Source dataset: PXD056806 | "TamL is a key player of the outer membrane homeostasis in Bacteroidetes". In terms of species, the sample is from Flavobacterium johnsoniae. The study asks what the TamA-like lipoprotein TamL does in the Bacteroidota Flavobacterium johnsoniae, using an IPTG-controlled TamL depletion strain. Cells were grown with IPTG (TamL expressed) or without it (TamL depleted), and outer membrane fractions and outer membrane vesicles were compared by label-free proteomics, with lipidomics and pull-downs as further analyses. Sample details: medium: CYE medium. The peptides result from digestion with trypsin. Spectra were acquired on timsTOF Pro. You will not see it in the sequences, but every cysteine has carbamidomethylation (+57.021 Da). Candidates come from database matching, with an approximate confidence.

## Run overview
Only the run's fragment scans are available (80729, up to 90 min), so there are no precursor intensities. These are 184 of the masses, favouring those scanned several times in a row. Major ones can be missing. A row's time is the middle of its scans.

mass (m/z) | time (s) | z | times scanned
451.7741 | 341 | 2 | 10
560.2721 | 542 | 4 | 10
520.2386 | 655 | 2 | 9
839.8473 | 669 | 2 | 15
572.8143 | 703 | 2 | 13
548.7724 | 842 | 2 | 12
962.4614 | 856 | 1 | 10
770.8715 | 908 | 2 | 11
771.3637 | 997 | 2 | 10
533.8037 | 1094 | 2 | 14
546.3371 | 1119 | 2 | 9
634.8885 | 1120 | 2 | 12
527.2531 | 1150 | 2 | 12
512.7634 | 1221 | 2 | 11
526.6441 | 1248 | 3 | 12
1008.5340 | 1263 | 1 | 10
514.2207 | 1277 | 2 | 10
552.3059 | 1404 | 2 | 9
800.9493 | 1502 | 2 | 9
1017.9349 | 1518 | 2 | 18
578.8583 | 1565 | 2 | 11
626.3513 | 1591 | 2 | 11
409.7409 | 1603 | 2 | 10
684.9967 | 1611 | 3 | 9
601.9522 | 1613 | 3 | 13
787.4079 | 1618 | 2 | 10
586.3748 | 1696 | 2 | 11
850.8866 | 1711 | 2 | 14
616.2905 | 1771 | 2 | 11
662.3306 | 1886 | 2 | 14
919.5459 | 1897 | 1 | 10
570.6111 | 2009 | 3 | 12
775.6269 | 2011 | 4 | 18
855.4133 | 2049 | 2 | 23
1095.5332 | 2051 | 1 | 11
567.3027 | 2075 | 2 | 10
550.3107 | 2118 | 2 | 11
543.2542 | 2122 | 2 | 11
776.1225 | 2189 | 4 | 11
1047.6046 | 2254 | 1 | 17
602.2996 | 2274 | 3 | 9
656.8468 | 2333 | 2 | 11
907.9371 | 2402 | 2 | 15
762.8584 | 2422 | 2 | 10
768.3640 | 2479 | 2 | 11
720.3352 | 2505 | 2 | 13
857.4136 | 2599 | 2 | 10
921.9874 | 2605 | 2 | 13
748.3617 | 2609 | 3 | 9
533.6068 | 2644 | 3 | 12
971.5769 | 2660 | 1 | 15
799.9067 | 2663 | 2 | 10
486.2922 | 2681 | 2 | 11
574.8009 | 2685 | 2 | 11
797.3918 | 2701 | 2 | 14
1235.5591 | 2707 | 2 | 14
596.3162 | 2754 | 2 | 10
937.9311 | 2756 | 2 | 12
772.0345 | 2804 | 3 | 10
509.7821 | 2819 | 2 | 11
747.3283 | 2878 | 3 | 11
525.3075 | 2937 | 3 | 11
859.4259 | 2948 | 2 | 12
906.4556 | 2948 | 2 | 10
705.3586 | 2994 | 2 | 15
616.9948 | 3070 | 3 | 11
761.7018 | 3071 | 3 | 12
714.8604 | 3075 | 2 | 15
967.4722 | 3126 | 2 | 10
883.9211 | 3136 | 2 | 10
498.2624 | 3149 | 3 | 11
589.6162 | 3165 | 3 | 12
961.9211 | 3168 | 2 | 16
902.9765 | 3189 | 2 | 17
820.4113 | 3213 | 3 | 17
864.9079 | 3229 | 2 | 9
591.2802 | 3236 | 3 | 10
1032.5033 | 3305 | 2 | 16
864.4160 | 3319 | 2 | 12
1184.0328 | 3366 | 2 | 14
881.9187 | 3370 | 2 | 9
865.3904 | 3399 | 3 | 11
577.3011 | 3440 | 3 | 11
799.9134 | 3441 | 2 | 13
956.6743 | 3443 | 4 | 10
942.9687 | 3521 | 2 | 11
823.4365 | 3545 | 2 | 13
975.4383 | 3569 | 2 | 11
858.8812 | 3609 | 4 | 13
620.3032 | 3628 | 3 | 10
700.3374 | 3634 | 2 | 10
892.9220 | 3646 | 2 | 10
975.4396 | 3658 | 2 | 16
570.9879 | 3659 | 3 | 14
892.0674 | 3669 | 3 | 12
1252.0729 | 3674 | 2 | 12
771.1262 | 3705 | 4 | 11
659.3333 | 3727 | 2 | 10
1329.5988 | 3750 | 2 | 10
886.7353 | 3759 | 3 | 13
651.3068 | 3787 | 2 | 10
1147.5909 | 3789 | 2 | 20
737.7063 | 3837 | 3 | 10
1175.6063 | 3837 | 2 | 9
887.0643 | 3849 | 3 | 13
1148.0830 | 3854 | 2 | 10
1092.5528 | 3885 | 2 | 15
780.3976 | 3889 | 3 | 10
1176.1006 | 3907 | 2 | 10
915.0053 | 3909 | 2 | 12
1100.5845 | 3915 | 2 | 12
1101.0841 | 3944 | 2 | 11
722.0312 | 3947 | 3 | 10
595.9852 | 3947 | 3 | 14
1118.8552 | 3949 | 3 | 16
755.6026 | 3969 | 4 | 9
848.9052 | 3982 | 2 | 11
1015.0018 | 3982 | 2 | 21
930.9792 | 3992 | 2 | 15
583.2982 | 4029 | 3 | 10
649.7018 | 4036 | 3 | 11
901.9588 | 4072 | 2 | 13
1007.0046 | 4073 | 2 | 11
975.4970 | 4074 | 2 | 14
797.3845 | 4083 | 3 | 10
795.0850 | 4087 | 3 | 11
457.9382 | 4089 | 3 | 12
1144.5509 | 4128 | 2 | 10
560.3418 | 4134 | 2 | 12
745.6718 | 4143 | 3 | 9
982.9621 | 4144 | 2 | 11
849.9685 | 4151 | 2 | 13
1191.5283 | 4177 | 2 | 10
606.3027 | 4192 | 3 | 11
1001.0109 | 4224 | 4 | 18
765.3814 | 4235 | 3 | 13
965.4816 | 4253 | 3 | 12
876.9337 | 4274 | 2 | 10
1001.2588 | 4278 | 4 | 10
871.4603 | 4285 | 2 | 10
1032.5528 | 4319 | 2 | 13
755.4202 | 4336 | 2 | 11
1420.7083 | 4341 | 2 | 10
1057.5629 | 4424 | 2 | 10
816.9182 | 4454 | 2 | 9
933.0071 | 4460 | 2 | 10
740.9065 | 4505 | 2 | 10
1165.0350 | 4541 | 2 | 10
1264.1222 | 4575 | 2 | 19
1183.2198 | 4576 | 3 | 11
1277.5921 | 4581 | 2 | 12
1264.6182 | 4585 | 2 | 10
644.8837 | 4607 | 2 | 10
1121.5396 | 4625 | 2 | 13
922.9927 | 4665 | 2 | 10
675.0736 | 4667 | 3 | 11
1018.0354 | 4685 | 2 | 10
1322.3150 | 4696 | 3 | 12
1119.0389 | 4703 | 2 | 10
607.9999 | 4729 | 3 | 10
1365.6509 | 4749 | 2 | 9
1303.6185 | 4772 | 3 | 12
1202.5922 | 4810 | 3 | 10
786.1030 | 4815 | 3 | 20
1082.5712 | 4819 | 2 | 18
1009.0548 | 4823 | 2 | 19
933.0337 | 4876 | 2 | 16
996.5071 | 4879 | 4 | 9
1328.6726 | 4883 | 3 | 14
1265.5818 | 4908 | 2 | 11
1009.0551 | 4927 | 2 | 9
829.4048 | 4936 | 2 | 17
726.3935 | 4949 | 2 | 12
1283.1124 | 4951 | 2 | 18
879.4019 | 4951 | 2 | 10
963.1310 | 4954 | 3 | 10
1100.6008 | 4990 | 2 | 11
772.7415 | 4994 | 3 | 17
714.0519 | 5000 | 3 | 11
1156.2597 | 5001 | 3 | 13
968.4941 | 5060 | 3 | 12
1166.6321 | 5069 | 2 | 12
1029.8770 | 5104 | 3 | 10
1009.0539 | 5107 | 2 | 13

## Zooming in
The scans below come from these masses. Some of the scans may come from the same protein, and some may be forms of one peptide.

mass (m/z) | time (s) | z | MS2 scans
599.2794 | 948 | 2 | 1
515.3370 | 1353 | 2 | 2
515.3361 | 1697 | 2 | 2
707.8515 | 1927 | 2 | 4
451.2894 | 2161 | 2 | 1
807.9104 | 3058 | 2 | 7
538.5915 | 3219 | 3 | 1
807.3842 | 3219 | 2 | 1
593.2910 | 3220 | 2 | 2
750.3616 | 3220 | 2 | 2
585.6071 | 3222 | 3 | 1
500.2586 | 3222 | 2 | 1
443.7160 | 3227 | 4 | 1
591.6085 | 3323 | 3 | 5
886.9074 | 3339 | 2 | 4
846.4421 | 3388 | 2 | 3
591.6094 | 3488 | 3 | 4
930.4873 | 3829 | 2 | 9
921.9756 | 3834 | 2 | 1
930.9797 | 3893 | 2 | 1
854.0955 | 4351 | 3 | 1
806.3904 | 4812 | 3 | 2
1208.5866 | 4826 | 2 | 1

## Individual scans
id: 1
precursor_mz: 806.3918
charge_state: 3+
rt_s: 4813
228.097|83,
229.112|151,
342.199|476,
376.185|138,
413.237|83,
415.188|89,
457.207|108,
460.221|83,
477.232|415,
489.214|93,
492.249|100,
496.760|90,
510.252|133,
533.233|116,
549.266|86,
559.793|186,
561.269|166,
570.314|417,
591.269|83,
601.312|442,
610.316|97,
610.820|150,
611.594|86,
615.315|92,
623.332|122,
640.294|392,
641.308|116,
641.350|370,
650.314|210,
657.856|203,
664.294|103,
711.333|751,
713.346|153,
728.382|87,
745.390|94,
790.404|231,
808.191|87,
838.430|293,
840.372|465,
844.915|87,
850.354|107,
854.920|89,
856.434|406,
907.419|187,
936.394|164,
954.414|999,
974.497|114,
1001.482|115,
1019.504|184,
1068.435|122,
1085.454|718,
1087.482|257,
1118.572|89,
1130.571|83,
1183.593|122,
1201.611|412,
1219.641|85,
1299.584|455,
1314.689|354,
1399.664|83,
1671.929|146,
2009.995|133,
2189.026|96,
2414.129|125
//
Best candidate: IDLLDASQYVTIMNEAYTN[+0.9840]GGK
Probability: 0.95
Lower-ranked matches: n/a
Peak identities:
| m/z | ion |
|---|---|
| 342.199 | b3 |
| 376.185 | y4 |
| 413.237 | int(LLDA) |
| 460.221 | int(TIMN) |
| 477.232 | y5 |
| 570.314 | b5 |
| 623.332 | b6-H2O |
| 640.294 | y6 |
| 641.350 | b6 |
| 711.333 | y7 |
| 728.382 | b7 |
| 838.430 | b8-H2O |
| 840.372 | y8 |
| 856.434 | b8 |
| 954.414 | y9 |
| 1001.482 | b9-H2O |
| 1019.504 | b9 |
| 1068.435 | y10-NH3 |
| 1085.454 | y10 |
| 1118.572 | b10 |
| 1201.611 | b11-H2O |
| 1299.584 | y12 |
| 1314.689 | b12-H2O |
| 2189.026 | y20 |

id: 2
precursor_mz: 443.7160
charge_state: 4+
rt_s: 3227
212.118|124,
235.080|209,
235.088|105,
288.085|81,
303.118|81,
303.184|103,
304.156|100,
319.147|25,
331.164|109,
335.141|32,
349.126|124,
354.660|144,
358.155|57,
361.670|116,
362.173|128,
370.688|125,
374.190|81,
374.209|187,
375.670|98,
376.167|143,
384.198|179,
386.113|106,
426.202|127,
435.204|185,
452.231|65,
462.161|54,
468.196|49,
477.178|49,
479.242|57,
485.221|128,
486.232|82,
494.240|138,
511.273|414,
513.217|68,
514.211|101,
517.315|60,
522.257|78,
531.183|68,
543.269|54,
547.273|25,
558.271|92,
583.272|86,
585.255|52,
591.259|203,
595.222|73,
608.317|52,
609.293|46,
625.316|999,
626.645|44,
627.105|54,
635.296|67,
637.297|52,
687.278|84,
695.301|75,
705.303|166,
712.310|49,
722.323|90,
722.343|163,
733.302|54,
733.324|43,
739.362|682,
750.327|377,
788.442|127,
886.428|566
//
Best candidate: GTNWQDAIFNNHAQR
Probability: 0.90
Lower-ranked matches: n/a
Peak identities:
| m/z | ion |
|---|---|
| 361.670 | y6-NH3^2 |
| 435.204 | y7-NH3^2 |
| 511.273 | y4 |
| 513.217 | int(FNNH) |
| 625.316 | y5 |
| 739.362 | y6 |
| 886.428 | y7 |

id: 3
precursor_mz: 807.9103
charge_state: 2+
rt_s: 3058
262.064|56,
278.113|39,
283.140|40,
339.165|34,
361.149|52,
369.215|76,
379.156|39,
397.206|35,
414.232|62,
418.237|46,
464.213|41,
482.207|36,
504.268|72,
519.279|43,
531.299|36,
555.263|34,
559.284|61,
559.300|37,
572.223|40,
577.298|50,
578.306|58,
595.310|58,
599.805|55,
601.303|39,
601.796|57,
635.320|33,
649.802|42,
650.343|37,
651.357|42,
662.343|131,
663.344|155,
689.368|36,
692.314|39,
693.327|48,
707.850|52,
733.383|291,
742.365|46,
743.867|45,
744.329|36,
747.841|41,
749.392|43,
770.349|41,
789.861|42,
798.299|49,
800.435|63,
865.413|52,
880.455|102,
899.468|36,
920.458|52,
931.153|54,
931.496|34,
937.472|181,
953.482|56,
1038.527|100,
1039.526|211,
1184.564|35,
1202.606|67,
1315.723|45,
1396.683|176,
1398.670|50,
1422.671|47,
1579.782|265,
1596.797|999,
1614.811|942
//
Best candidate: ISVNYTGFAGTSQAAK
Probability: 0.99
Lower-ranked matches: n/a
Peak identities:
| m/z | ion |
|---|---|
| 397.206 | b4-NH3 |
| 414.232 | b4 |
| 464.213 | int(SVNY) |
| 504.268 | y5 |
| 559.284 | b5-H2O |
| 577.298 | b5 |
| 601.303 | y12^2 |
| 649.802 | y13-NH3^2 |
| 662.343 | y7 |
| 707.850 | y14^2 |
| 733.383 | y8 |
| 742.365 | y15-H2O^2 |
| 865.413 | b8-NH3 |
| 880.455 | y9 |
| 920.458 | y10-NH3 |
| 937.472 | y10 |
| 953.482 | b9 |
| 1038.527 | y11 |
| 1184.564 | y12-NH3 |
| 1396.683 | y14-H2O |
| 1614.811 | p |

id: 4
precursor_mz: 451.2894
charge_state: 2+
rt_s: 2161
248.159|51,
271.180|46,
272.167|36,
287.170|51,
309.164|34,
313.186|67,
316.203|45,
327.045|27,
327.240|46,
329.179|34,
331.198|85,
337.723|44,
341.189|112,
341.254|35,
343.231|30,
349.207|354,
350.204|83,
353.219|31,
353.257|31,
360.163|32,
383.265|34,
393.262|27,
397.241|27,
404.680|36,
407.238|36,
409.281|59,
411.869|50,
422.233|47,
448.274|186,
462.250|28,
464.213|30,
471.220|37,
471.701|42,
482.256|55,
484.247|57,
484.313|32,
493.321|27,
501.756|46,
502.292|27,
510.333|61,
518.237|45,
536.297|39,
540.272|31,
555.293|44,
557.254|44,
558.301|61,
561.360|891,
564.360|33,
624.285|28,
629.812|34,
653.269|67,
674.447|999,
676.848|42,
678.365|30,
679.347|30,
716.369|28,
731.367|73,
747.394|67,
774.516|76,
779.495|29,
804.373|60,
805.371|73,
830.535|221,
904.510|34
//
Best candidate: AGVIIVTTK
Probability: 0.99
Lower-ranked matches: n/a
Peak identities:
| m/z | ion |
|---|---|
| 248.159 | y2 |
| 331.198 | y3-H2O |
| 337.723 | y6^2 |
| 349.207 | y3 |
| 383.265 | int(GVII) |
| 448.274 | y4 |
| 561.360 | y5 |
| 674.447 | y6 |
| 830.535 | y8 |

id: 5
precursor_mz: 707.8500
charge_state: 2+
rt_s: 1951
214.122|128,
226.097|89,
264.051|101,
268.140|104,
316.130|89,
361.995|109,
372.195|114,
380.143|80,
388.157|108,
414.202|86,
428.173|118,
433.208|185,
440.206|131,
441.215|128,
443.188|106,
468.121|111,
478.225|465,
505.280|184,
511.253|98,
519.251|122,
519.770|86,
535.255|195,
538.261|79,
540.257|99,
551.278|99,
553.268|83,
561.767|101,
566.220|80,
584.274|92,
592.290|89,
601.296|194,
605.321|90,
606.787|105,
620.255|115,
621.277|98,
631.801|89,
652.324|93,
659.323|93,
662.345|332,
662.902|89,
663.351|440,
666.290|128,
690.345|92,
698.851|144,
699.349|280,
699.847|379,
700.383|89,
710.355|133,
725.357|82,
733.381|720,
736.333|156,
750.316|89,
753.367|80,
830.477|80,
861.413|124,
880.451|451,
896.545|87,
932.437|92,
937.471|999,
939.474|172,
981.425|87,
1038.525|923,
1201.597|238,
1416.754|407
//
Relative to scan 3, the neutral mass is about 200.12 Da lighter. Shared peaks include scan 3's y7, y8, y9, y10, y11 and y12^2. Shifted by that mass: that scan's b9 to 753.367 (b7 here).
Best candidate: VNYTGFAGTSQAAK
Probability: 0.99
Lower-ranked matches: n/a
Peak identities:
| m/z | ion |
|---|---|
| 214.122 | b2 |
| 478.225 | b4 |
| 511.253 | y11-NH3^2 |
| 519.770 | y11^2 |
| 535.255 | b5 |
| 592.290 | y12-H2O^2 |
| 601.296 | y12^2 |
| 605.321 | y6 |
| 662.345 | y7 |
| 698.851 | p-H2O^2 |
| 699.349 | p-NH3^2 |
| 699.847 | p-NH3^2+i |
| 733.381 | y8 |
| 736.333 | b7-NH3 |
| 753.367 | b7 |
| 880.451 | y9 |
| 937.471 | y10 |
| 981.425 | b10-NH3 |
| 1038.525 | y11 |
| 1201.597 | y12 |

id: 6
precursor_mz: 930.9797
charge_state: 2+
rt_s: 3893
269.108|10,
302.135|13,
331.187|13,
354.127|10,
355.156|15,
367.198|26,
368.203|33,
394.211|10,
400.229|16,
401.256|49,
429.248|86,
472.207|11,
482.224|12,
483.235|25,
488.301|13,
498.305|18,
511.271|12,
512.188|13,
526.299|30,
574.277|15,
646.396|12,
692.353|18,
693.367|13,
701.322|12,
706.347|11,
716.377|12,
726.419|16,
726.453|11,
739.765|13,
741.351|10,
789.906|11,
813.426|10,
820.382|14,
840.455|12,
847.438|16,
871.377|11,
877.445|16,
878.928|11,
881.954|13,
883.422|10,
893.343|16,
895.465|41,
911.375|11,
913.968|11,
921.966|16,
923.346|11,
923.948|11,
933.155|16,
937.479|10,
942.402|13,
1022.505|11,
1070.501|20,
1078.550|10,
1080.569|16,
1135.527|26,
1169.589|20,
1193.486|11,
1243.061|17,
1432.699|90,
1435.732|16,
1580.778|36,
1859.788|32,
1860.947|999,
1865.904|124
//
Best candidate: APLFPTVNGSGQPIN[+0.9840]YGK
Probability: 0.90
Lower-ranked matches: n/a
Peak identities:
| m/z | ion |
|---|---|
| 367.198 | y3 |
| 401.256 | a4 |
| 429.248 | b4 |
| 482.224 | y4 |
| 498.305 | a5 |
| 526.299 | b5 |
| 692.353 | y6 |
| 726.419 | b7 |
| 840.455 | b8 |
| 877.445 | y8 |
| 895.465 | y17^2 |
| 921.966 | p-H2O^2 |
| 1135.527 | y11 |
| 1169.589 | b12 |
| 1432.699 | y14 |
| 1860.947 | p |

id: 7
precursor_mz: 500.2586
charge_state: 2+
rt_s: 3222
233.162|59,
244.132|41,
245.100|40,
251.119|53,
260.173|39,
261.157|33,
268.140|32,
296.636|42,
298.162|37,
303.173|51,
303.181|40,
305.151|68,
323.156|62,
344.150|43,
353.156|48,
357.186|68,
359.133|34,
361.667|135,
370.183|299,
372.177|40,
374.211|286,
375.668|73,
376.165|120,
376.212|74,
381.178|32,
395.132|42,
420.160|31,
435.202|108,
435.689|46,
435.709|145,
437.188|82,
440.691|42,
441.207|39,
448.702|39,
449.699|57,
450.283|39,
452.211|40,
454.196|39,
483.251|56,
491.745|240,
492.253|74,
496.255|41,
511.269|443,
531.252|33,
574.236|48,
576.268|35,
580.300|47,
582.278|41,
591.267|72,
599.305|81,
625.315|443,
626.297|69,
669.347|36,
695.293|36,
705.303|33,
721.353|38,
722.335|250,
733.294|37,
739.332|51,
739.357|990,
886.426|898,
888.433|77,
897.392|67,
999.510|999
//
Compared with scan 2, the neutral mass is about 772.33 Da lighter. The peaks in common include scan 2's y4, y5, y6 and y7.
Best candidate: IFNNHAQR
Probability: 0.99
Lower-ranked matches: n/a
Peak identities:
| m/z | ion |
|---|---|
| 233.162 | a2 |
| 261.157 | b2 |
| 303.181 | y2 |
| 357.186 | b3-H2O |
| 361.667 | y6-NH3^2 |
| 370.183 | y6^2 |
| 374.211 | y3 |
| 435.202 | y7-NH3^2 |
| 437.188 | int(NNHA) |
| 491.745 | p-NH3^2 |
| 511.269 | y4 |
| 625.315 | y5 |
| 626.297 | b5 |
| 722.335 | y6-NH3 |
| 739.357 | y6 |
| 886.426 | y7 |
| 999.510 | p |

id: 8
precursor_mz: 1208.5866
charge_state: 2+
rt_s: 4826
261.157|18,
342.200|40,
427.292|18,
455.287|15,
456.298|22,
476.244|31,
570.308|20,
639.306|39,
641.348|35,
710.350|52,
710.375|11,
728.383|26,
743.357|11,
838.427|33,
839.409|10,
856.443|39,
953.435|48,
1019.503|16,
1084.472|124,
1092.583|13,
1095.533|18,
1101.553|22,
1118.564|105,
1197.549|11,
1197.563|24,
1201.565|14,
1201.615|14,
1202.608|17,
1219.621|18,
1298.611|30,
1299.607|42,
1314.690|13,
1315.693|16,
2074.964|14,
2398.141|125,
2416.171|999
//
Relative to scan 1, this peptide measures about 0.99 Da lighter. The peaks in common include scan 1's b3, b5, b6, b7, b8, b9 and b10. Shifted by that mass: that scan's y5 to 476.244, y6 to 639.306, y7 to 710.350, y9 to 953.435, y10 to 1084.472.
Best candidate: IDLLDASQYVTIMNEAYTNGGK
Probability: 0.99
Lower-ranked matches: n/a
Peak identities:
| m/z | ion |
|---|---|
| 261.157 | y3 |
| 342.200 | b3 |
| 427.292 | a4 |
| 455.287 | b4 |
| 476.244 | y5 |
| 570.308 | b5 |
| 639.306 | y6 |
| 641.348 | b6 |
| 710.350 | y7 |
| 710.375 | b7-H2O |
| 728.383 | b7 |
| 838.427 | b8-H2O |
| 839.409 | b8-NH3 |
| 856.443 | b8 |
| 953.435 | y9 |
| 1019.503 | b9 |
| 1084.472 | y10 |
| 1101.553 | b10-NH3 |
| 1118.564 | b10 |
| 1197.563 | y11 |
| 1201.615 | b11-H2O |
| 1202.608 | b11-NH3 |
| 1219.621 | b11 |
| 1298.611 | y12 |
| 1299.607 | y12+i |
| 1314.690 | b12-H2O |
| 1315.693 | b12-NH3 |
| 2074.964 | y19 |
| 2416.171 | p |

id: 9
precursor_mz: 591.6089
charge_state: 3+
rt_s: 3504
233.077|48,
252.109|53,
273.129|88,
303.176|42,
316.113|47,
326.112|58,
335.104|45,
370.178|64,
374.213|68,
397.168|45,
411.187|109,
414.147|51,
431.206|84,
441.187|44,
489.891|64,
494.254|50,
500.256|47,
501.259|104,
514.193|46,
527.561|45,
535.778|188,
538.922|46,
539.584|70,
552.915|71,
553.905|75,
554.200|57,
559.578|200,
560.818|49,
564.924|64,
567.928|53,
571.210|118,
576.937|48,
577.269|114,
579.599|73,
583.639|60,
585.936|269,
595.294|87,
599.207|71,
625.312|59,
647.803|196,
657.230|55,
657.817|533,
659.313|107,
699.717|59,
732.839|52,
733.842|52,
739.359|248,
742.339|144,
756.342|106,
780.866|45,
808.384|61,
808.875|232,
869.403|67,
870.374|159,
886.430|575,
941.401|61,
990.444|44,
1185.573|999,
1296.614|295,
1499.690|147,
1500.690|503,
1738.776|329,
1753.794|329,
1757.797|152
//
Compared with scan 2, this peptide measures about 0.97 Da heavier. Shared peaks include scan 2's y5, y6 and y7.
Best candidate: GTNWQ[+0.9840]DAIFNNHAQR
Probability: 0.80
Lower-ranked matches: GTN[+0.9840]WQDAIFNNHAQR (0.15)
Peak identities under the best match:
| m/z | ion |
|---|---|
| 252.109 | int(NH) |
| 303.176 | y2 |
| 316.113 | int(Q[+0.9840]DA) |
| 370.178 | y6^2 |
| 374.213 | y3 |
| 441.187 | b4-H2O |
| 500.256 | y8^2 |
| 535.778 | y9^2 |
| 571.210 | b5-NH3 |
| 585.936 | p-NH3^3 |
| 625.312 | y5 |
| 657.817 | y11^2 |
| 739.359 | y6 |
| 742.339 | y12-NH3^2 |
| 869.403 | y7-NH3 |
| 886.430 | y7 |
| 1185.573 | y10 |
| 1296.614 | y11-H2O |
| 1500.690 | y12 |

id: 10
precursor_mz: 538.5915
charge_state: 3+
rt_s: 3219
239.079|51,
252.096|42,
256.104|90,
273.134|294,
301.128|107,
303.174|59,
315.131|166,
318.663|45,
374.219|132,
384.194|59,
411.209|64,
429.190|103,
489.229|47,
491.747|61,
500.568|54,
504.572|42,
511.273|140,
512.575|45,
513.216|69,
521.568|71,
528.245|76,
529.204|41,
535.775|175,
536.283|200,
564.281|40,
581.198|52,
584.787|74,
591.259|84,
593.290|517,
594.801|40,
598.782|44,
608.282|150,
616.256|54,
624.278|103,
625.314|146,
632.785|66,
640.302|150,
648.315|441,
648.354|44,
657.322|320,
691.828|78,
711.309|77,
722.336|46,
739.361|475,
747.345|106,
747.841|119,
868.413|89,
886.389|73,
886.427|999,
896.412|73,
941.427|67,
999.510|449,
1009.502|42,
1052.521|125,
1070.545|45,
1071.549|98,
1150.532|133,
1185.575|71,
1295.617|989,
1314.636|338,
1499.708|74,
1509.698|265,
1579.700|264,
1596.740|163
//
Relative to scan 2, this peptide measures about 158.08 Da lighter. The peaks in common include that scan's y4, y5, y6 and y7.
Best candidate: NWQDAIFNNHAQR
Probability: 0.99
Lower-ranked matches: n/a
Peak identities:
| m/z | ion |
|---|---|
| 273.134 | a2 |
| 301.128 | b2 |
| 303.174 | y2 |
| 315.131 | int(QDA) |
| 374.219 | y3 |
| 429.190 | b3 |
| 491.747 | y8-NH3^2 |
| 511.273 | y4 |
| 513.216 | int(FNNH) |
| 535.775 | y9^2 |
| 593.290 | y10^2 |
| 608.282 | y5-NH3 |
| 625.314 | y5 |
| 648.315 | y11-H2O^2 |
| 657.322 | y11^2 |
| 711.309 | b6-NH3 |
| 722.336 | y6-NH3 |
| 739.361 | y6 |
| 886.427 | y7 |
| 999.510 | y8 |
| 1070.545 | y9 |
| 1185.575 | y10 |
| 1295.617 | y11-H2O |
| 1499.708 | y12 |

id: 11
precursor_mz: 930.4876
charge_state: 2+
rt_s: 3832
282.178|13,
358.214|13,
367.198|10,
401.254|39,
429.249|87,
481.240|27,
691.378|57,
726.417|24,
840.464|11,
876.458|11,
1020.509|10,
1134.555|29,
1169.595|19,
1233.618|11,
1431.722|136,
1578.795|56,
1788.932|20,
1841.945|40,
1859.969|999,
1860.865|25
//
Compared with scan 6, this peptide measures about 0.98 Da lighter. The peaks in common include scan 6's b4, b7, b8, b12 and y3. Shifted by that mass: that scan's y4 to 481.240, y6 to 691.378, y8 to 876.458, y11 to 1134.555, y14 to 1431.722.
Best candidate: APLFPTVNGSGQPINYGK
Probability: 0.99
Lower-ranked matches: n/a
Peak identities:
| m/z | ion |
|---|---|
| 282.178 | b3 |
| 358.214 | int(PLF) |
| 367.198 | y3 |
| 401.254 | a4 |
| 429.249 | b4 |
| 481.240 | y4 |
| 691.378 | y6 |
| 726.417 | b7 |
| 840.464 | b8 |
| 876.458 | y8 |
| 1020.509 | y10 |
| 1134.555 | y11 |
| 1169.595 | b12 |
| 1233.618 | y12 |
| 1431.722 | y14 |
| 1578.795 | y15 |
| 1788.932 | y17 |
| 1859.969 | p |

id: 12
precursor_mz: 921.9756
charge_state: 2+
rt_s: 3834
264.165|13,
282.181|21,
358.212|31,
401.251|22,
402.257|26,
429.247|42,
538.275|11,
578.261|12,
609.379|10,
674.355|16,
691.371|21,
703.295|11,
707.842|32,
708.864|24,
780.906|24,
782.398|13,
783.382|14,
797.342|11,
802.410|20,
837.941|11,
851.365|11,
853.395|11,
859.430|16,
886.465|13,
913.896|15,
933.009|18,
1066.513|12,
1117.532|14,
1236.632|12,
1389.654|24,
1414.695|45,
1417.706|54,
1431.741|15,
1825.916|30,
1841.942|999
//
Best candidate: APLFPTVNGSGQPIN[-17.0265]YGK
Probability: 0.20
Lower-ranked matches: APLFPTVNGSGQ[-17.0265]PINYGK (0.15)
Peak identities under the best match:
| m/z | ion |
|---|---|
| 282.181 | b3 |
| 429.247 | b4 |
| 674.355 | y6 |
| 707.842 | y14^2 |
| 802.410 | y7 |
| 837.941 | y16^2 |
| 859.430 | y8 |
| 886.465 | y17^2 |
| 1117.532 | y11 |
| 1414.695 | y14 |

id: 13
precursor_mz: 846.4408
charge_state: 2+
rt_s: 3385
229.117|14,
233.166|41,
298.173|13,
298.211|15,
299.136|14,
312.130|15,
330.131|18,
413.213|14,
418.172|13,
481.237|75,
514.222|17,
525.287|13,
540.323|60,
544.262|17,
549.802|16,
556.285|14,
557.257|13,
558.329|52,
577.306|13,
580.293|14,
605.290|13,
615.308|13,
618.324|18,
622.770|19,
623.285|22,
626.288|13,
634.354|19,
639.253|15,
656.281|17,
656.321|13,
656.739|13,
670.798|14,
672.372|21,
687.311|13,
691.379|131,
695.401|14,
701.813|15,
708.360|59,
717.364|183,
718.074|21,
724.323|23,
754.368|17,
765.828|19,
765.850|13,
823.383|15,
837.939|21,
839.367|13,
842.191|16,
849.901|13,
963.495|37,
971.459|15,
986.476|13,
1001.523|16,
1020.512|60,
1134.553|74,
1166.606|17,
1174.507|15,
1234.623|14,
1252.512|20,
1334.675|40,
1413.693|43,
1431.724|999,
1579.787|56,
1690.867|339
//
Relative to scan 11, the neutral mass is about 168.09 Da lighter. Shared peaks include that scan's y4, y6, y10, y11 and y14. Shifted by that mass: that scan's b7 to 558.329 (b5 here), b8 to 672.372 (b6 here).
Best candidate: LFPTVNGSGQPINYGK
Probability: 0.90
Lower-ranked matches: n/a
Peak identities:
| m/z | ion |
|---|---|
| 233.166 | a2 |
| 481.237 | y4 |
| 540.323 | b5-H2O |
| 558.329 | b5 |
| 672.372 | b6 |
| 691.379 | y6 |
| 963.495 | y9 |
| 1020.512 | y10 |
| 1134.553 | y11 |
| 1334.675 | y13 |
| 1431.724 | y14 |

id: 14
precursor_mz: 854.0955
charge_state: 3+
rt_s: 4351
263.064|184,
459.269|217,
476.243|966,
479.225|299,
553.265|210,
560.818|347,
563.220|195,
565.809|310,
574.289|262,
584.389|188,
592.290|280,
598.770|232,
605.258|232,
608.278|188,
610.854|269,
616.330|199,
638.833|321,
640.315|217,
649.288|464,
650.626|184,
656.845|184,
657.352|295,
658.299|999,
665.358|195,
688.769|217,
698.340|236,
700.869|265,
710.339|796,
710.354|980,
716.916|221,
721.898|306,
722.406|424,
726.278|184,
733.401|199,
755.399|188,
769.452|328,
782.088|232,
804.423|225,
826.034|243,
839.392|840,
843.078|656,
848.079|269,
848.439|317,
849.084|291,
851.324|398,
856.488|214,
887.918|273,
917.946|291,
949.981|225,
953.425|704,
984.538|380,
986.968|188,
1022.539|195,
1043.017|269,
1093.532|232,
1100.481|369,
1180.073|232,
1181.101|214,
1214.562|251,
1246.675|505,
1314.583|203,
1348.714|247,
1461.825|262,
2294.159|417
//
Relative to scan 8, the neutral mass is about 144.11 Da heavier. The peaks in common include scan 8's y5, y7 and y9.
Best candidate: KIDLLDASQYVTIM[+15.9949]NEAYTNGGK
Probability: 0.90
Lower-ranked matches: n/a
Peak identities:
| m/z | ion |
|---|---|
| 476.243 | y5 |
| 598.770 | y11-NH3^2 |
| 649.288 | y12-NH3^2 |
| 665.358 | b12-H2O^2 |
| 698.340 | y13-H2O^2 |
| 710.354 | y7 |
| 721.898 | b13-H2O^2 |
| 769.452 | b7 |
| 804.423 | b14^2 |
| 839.392 | y8 |
| 848.079 | p-H2O^3 |
| 856.488 | b8 |
| 887.918 | y16-NH3^2 |
| 953.425 | y9 |
| 984.538 | b9 |
| 1043.017 | b18^2 |
| 1093.532 | b19^2 |
| 1100.481 | y10 |
| 1246.675 | b11 |
| 1314.583 | y12 |

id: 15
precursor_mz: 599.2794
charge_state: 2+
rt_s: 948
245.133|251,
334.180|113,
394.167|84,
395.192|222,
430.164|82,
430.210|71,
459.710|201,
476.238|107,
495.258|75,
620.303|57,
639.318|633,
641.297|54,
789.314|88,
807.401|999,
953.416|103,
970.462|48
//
Relative to scan 8, this peptide measures about 1218.61 Da lighter. Recurring here: scan 8's y5, y6 and y9.
Best candidate: IMNEAYTNGGK
Probability: 0.60
Lower-ranked matches: n/a
Peak identities:
| m/z | ion |
|---|---|
| 245.133 | b2 |
| 476.238 | y5 |
| 639.318 | y6 |
| 953.416 | y9 |

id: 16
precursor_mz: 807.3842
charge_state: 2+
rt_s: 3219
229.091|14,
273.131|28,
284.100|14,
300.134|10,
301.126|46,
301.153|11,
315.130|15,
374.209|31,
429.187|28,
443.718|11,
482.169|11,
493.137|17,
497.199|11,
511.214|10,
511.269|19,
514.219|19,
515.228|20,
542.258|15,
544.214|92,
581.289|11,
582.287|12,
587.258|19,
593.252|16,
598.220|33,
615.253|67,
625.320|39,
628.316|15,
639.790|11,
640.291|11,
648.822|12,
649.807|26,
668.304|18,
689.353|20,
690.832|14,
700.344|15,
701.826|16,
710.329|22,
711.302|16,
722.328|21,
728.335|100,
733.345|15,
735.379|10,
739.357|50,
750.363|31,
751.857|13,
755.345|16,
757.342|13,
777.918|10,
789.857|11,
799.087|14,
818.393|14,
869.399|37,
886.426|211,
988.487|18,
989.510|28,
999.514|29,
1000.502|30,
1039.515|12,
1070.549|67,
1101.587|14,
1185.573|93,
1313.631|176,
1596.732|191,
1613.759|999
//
The same neutral mass as scan 10, in a different charge state and at about the same time. Shared peaks include that scan's y3, y4, y5, y6, y7, y8, y9 and y10.
Best candidate: NWQDAIFNNHAQR
Probability: 0.99
Lower-ranked matches: n/a
Peak identities:
| m/z | ion |
|---|---|
| 229.091 | int(NN) |
| 273.131 | a2 |
| 284.100 | b2-NH3 |
| 301.126 | b2 |
| 315.130 | int(QDA) |
| 374.209 | y3 |
| 429.187 | b3 |
| 443.718 | y7^2 |
| 511.269 | y4 |
| 544.214 | b4 |
| 587.258 | a5 |
| 598.220 | b5-NH3 |
| 615.253 | b5 |
| 625.320 | y5 |
| 700.344 | a6 |
| 710.329 | b6-H2O |
| 711.302 | b6-NH3 |
| 722.328 | y6-NH3 |
| 728.335 | b6 |
| 739.357 | y6 |
| 750.363 | y12^2 |
| 869.399 | y7-NH3 |
| 886.426 | y7 |
| 999.514 | y8 |
| 1070.549 | y9 |
| 1185.573 | y10 |
| 1313.631 | y11 |
| 1613.759 | p |

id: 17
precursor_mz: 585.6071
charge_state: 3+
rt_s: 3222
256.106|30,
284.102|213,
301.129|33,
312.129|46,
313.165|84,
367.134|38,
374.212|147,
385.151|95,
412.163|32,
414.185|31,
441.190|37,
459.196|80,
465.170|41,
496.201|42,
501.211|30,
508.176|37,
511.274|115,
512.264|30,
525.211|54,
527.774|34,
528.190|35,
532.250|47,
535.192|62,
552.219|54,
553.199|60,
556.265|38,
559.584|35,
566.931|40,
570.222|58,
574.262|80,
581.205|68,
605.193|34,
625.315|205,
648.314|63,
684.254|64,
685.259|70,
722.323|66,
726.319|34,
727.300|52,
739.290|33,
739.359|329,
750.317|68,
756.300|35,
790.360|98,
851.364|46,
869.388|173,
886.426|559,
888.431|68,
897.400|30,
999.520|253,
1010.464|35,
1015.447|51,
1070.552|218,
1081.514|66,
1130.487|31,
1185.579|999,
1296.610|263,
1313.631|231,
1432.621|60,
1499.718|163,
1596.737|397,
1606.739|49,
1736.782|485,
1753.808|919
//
Best candidate: GTNWQ[-17.0265]DAIFNNHAQR
Probability: 0.45
Lower-ranked matches: GTN[-17.0265]WQDAIFNNHAQR (0.25)
Peak identities under the best match:
| m/z | ion |
|---|---|
| 301.129 | int(NW) |
| 313.165 | y5^2 |
| 374.212 | y3 |
| 412.163 | int(NWQ[-17.0265]) |
| 441.190 | b4-H2O |
| 459.196 | b4 |
| 511.274 | y4 |
| 552.219 | b5-H2O |
| 553.199 | b5-NH3 |
| 570.222 | b5 |
| 625.315 | y5 |
| 685.259 | b6 |
| 722.323 | y6-NH3 |
| 739.359 | y6 |
| 756.300 | b7 |
| 790.360 | y13-NH3^2 |
| 851.364 | b8-H2O |
| 869.388 | b8 |
| 886.426 | y7 |
| 999.520 | y8 |
| 1070.552 | y9 |
| 1130.487 | b10 |
| 1185.579 | y10 |
| 1296.610 | y11 |
| 1596.737 | y13 |

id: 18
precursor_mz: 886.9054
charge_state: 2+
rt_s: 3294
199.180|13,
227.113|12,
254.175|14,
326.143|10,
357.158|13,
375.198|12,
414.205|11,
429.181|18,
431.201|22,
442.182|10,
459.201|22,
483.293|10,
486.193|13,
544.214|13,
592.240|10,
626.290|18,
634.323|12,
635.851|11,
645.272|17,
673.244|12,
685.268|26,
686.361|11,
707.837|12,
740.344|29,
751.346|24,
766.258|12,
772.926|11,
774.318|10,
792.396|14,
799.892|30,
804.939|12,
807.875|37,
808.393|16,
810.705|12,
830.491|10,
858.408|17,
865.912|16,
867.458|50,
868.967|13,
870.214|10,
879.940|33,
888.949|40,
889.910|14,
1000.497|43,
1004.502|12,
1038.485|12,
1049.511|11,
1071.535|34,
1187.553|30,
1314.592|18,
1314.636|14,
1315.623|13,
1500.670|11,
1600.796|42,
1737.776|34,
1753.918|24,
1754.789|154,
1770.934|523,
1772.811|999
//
Best candidate: GTNWQDAIFNNHAQ[+0.9840]R
Probability: 0.80
Lower-ranked matches: GTNWQDAIFNN[+0.9840]HAQR (0.05)
Peak identities under the best match:
| m/z | ion |
|---|---|
| 375.198 | y3 |
| 431.201 | a4 |
| 459.201 | b4 |
| 626.290 | y5 |
| 685.268 | b6-NH3 |
| 740.344 | y6 |
| 807.875 | y13^2 |
| 858.408 | y14^2 |
| 1000.497 | y8 |
| 1071.535 | y9 |
| 1314.636 | y11 |
| 1500.670 | y12 |
| 1772.811 | p |

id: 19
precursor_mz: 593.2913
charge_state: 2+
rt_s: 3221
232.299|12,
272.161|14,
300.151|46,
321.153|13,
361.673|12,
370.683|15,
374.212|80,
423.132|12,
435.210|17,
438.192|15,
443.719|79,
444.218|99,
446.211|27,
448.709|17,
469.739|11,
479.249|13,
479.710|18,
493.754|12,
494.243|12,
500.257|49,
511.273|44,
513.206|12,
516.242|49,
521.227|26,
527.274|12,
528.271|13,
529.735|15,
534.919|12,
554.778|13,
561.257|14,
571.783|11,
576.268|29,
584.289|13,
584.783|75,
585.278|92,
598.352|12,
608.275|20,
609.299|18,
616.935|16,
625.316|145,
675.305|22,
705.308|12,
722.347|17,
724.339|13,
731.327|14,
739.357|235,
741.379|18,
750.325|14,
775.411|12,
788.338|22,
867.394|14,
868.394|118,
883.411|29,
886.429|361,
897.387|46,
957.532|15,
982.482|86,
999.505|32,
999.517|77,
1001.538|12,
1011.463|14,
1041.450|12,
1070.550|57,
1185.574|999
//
Against scan 7, the neutral mass is about 186.07 Da heavier. The peaks in common include scan 7's y3, y4, y5, y6 and y7.
Best candidate: DAIFNNHAQR
Probability: 0.99
Lower-ranked matches: n/a
Peak identities:
| m/z | ion |
|---|---|
| 272.161 | a3 |
| 300.151 | b3 |
| 361.673 | y6-NH3^2 |
| 374.212 | y3 |
| 435.210 | y7-NH3^2 |
| 443.719 | y7^2 |
| 494.243 | y4-NH3 |
| 500.257 | y8^2 |
| 511.273 | y4 |
| 527.274 | y9-NH3^2 |
| 561.257 | b5 |
| 584.289 | p-H2O^2 |
| 584.783 | p-NH3^2 |
| 625.316 | y5 |
| 675.305 | b6 |
| 722.347 | y6-NH3 |
| 739.357 | y6 |
| 883.411 | b8 |
| 886.429 | y7 |
| 982.482 | y8-NH3 |
| 999.517 | y8 |
| 1011.463 | b9 |
| 1070.550 | y9 |
| 1185.574 | p |

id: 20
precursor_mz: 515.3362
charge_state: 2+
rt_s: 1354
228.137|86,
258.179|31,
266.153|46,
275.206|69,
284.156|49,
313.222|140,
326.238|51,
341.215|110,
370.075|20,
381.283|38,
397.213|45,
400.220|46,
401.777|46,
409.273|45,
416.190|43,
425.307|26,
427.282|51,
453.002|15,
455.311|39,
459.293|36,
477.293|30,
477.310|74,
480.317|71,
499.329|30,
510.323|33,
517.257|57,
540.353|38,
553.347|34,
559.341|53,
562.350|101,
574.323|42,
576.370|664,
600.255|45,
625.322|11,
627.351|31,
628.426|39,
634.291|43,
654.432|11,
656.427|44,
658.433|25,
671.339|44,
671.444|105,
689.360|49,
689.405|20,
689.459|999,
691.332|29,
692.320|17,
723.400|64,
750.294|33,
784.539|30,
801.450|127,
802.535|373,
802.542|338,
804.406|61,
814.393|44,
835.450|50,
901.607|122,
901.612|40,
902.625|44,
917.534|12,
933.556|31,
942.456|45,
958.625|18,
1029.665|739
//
Against scan 4, the neutral mass is about 128.09 Da heavier. Shifted by that mass, divided by the ion's charge: that scan's y3 to 477.310 (y4 here), y4 to 576.370 (y5 here), y5 to 689.459 (y6 here), y6 to 802.542 (y7 here), y6^2 to 401.777 (y7^2 here).
Best candidate: AGVIIVTTKK
Probability: 0.99
Lower-ranked matches: n/a
Peak identities:
| m/z | ion |
|---|---|
| 228.137 | b3 |
| 258.179 | y2-NH3 |
| 275.206 | y2 |
| 313.222 | a4 |
| 341.215 | b4 |
| 401.777 | y7^2 |
| 459.293 | y4-H2O |
| 477.310 | y4 |
| 559.341 | y5-NH3 |
| 576.370 | y5 |
| 671.444 | y6-H2O |
| 689.459 | y6 |
| 784.539 | y7-H2O |
| 802.542 | y7 |
| 901.607 | y8 |
| 958.625 | y9 |
| 1029.665 | p |

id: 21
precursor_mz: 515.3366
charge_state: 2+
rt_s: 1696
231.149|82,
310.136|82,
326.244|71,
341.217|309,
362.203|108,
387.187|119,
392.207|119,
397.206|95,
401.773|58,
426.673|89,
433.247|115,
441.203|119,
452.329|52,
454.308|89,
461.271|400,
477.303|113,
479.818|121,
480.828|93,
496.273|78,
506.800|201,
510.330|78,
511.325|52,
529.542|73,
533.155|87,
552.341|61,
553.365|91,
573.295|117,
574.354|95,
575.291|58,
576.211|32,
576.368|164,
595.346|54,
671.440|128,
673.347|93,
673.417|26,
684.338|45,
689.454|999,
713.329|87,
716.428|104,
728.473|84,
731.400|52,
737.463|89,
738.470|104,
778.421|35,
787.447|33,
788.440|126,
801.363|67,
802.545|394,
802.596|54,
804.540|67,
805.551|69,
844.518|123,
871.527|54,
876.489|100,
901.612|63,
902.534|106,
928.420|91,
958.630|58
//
The same precursor as scan 20, but 6 min later. Recurring here: scan 20's b4, y4, y5, y6, y7, y7^2, y8 and y9.
Best candidate: AGVIIVTTKK
Probability: 0.99
Lower-ranked matches: n/a
Peak identities:
| m/z | ion |
|---|---|
| 326.244 | int(VII) |
| 341.217 | b4 |
| 401.773 | y7^2 |
| 454.308 | b5 |
| 477.303 | y4 |
| 479.818 | y9^2 |
| 553.365 | b6 |
| 576.368 | y5 |
| 671.440 | y6-H2O |
| 689.454 | y6 |
| 737.463 | b8-H2O |
| 802.545 | y7 |
| 901.612 | y8 |
| 958.630 | y9 |

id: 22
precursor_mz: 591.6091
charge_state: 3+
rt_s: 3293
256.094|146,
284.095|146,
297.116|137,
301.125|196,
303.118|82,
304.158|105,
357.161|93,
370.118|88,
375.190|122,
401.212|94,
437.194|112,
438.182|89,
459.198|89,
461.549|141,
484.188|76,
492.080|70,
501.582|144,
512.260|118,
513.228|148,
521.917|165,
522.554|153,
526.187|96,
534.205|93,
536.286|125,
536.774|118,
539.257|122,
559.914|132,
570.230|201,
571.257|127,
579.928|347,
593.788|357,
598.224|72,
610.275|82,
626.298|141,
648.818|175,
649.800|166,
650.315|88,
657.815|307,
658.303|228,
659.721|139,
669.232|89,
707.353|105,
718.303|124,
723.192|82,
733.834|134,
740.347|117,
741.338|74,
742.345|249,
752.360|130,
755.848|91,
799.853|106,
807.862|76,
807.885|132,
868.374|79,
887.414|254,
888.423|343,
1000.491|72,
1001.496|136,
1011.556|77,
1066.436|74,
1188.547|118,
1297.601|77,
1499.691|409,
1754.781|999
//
Relative to scan 2, this peptide measures about 0.97 Da heavier. Shifted by that mass: that scan's y5 to 626.298, y6 to 740.347, y7 to 887.414.
Best candidate: GTNWQDAIFNNHAQ[+0.9840]R
Probability: 0.95
Lower-ranked matches: n/a
Peak identities:
| m/z | ion |
|---|---|
| 256.094 | b3-NH3 |
| 304.158 | y2 |
| 459.198 | b4 |
| 512.260 | y4 |
| 570.230 | b5-NH3 |
| 593.788 | y10^2 |
| 626.298 | y5 |
| 648.818 | y11-H2O^2 |
| 657.815 | y11^2 |
| 740.347 | y6 |
| 742.345 | y12-NH3^2 |
| 799.853 | b14^2 |
| 807.885 | y13^2 |
| 887.414 | y7 |
| 1000.491 | y8 |
| 1297.601 | y11-NH3 |

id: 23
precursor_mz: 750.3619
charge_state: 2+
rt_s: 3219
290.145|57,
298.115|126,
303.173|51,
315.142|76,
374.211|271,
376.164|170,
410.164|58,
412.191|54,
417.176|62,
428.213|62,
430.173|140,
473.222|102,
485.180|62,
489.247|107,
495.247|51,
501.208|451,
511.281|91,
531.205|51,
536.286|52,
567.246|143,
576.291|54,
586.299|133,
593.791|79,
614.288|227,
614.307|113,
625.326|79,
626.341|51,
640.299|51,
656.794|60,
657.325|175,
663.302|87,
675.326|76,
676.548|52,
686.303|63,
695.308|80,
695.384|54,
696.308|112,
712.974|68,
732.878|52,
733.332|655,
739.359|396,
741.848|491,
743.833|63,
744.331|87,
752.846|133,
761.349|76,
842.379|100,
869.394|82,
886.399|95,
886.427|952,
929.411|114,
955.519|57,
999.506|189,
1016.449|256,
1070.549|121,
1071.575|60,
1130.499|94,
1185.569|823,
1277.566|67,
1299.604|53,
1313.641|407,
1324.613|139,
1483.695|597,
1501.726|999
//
Against scan 10, the neutral mass is about 114.04 Da lighter. Shared peaks include that scan's y4, y5, y6, y7, y8, y9, y10 and y11^2. Shifted by that mass: scan 10's b3 to 315.142 (b2 here).
Best candidate: WQDAIFNNHAQR
Probability: 0.99
Lower-ranked matches: n/a
Peak identities:
| m/z | ion |
|---|---|
| 298.115 | b2-NH3 |
| 303.173 | y2 |
| 315.142 | b2 |
| 374.211 | y3 |
| 376.164 | int(FNN) |
| 428.213 | int(QDAI) |
| 430.173 | b3 |
| 489.247 | int(IFNN) |
| 501.208 | b4 |
| 511.281 | y4 |
| 586.299 | a5 |
| 614.288 | b5 |
| 625.326 | y5 |
| 657.325 | y11^2 |
| 663.302 | b11^2 |
| 739.359 | y6 |
| 741.848 | p-NH3^2 |
| 744.331 | b6-NH3 |
| 761.349 | b6 |
| 869.394 | y7-NH3 |
| 886.427 | y7 |
| 999.506 | y8 |
| 1070.549 | y9 |
| 1185.569 | y10 |
| 1313.641 | y11 |

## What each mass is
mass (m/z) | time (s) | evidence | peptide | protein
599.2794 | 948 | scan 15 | IMNEAYTNGGK (uncertain) | TonB-linked outer membrane protein, SusC/RagA family (A0A1M5GE35), if the peptide is right
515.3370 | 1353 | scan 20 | AGVIIVTTKK | TonB-linked outer membrane protein, SusC/RagA family (A0A1M5GE35)
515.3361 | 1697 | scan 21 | AGVIIVTTKK | TonB-linked outer membrane protein, SusC/RagA family (A0A1M5GE35)
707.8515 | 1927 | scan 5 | VNYTGFAGTSQAAK | TonB-linked outer membrane protein, SusC/RagA family (A0A1M5GE35)
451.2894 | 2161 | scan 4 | AGVIIVTTK | TonB-linked outer membrane protein, SusC/RagA family (A0A1M5GE35)
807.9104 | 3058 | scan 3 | ISVNYTGFAGTSQAAK | TonB-linked outer membrane protein, SusC/RagA family (A0A1M5GE35)
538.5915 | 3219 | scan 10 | NWQDAIFNNHAQR | TonB-linked outer membrane protein, SusC/RagA family (A0A1M5GE35)
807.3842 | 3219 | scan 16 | NWQDAIFNNHAQR | TonB-linked outer membrane protein, SusC/RagA family (A0A1M5GE35)
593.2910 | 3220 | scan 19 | DAIFNNHAQR | TonB-linked outer membrane protein, SusC/RagA family (A0A1M5GE35)
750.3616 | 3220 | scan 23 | WQDAIFNNHAQR | TonB-linked outer membrane protein, SusC/RagA family (A0A1M5GE35)
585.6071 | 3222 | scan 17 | GTNWQ[-17.0265]DAIFNNHAQR (only a guess) | TonB-linked outer membrane protein, SusC/RagA family (A0A1M5GE35), if the peptide is right
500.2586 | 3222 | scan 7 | IFNNHAQR | TonB-linked outer membrane protein, SusC/RagA family (A0A1M5GE35)
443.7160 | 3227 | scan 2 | GTNWQDAIFNNHAQR | TonB-linked outer membrane protein, SusC/RagA family (A0A1M5GE35)
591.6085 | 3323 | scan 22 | GTNWQDAIFNNHAQ[+0.9840]R | TonB-linked outer membrane protein, SusC/RagA family (A0A1M5GE35)
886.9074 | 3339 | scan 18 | GTNWQDAIFNNHAQ[+0.9840]R (site uncertain) | TonB-linked outer membrane protein, SusC/RagA family (A0A1M5GE35)
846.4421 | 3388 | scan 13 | LFPTVNGSGQPINYGK | TonB-linked outer membrane protein, SusC/RagA family (A0A1M5GE35)
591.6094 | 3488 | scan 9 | GTNWQ[+0.9840]DAIFNNHAQR (site uncertain) | TonB-linked outer membrane protein, SusC/RagA family (A0A1M5GE35)
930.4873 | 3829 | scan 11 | APLFPTVNGSGQPINYGK | TonB-linked outer membrane protein, SusC/RagA family (A0A1M5GE35)
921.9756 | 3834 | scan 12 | APLFPTVNGSGQPIN[-17.0265]YGK (only a guess) | TonB-linked outer membrane protein, SusC/RagA family (A0A1M5GE35), if the peptide is right
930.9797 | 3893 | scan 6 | APLFPTVNGSGQPIN[+0.9840]YGK | TonB-linked outer membrane protein, SusC/RagA family (A0A1M5GE35)
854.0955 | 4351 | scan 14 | KIDLLDASQYVTIM[+15.9949]NEAYTNGGK | TonB-linked outer membrane protein, SusC/RagA family (A0A1M5GE35)
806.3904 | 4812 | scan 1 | IDLLDASQYVTIMNEAYTN[+0.9840]GGK | TonB-linked outer membrane protein, SusC/RagA family (A0A1M5GE35)
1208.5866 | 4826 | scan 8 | IDLLDASQYVTIMNEAYTNGGK | TonB-linked outer membrane protein, SusC/RagA family (A0A1M5GE35)

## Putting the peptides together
- Scans 1, 2, 3, 4, 5, 6, 7, 8, 9, 10, 11, 13, 14, 16, 18, 19, 20, 21, 22 and 23: 13 peptides of TonB-linked outer membrane protein, SusC/RagA family (SAMN05444388_101374, A0A1M5GE35). These scans cover residues 220-229 and 235-306 of its 1049 residues. Scans 12, 15 and 17 may belong here too.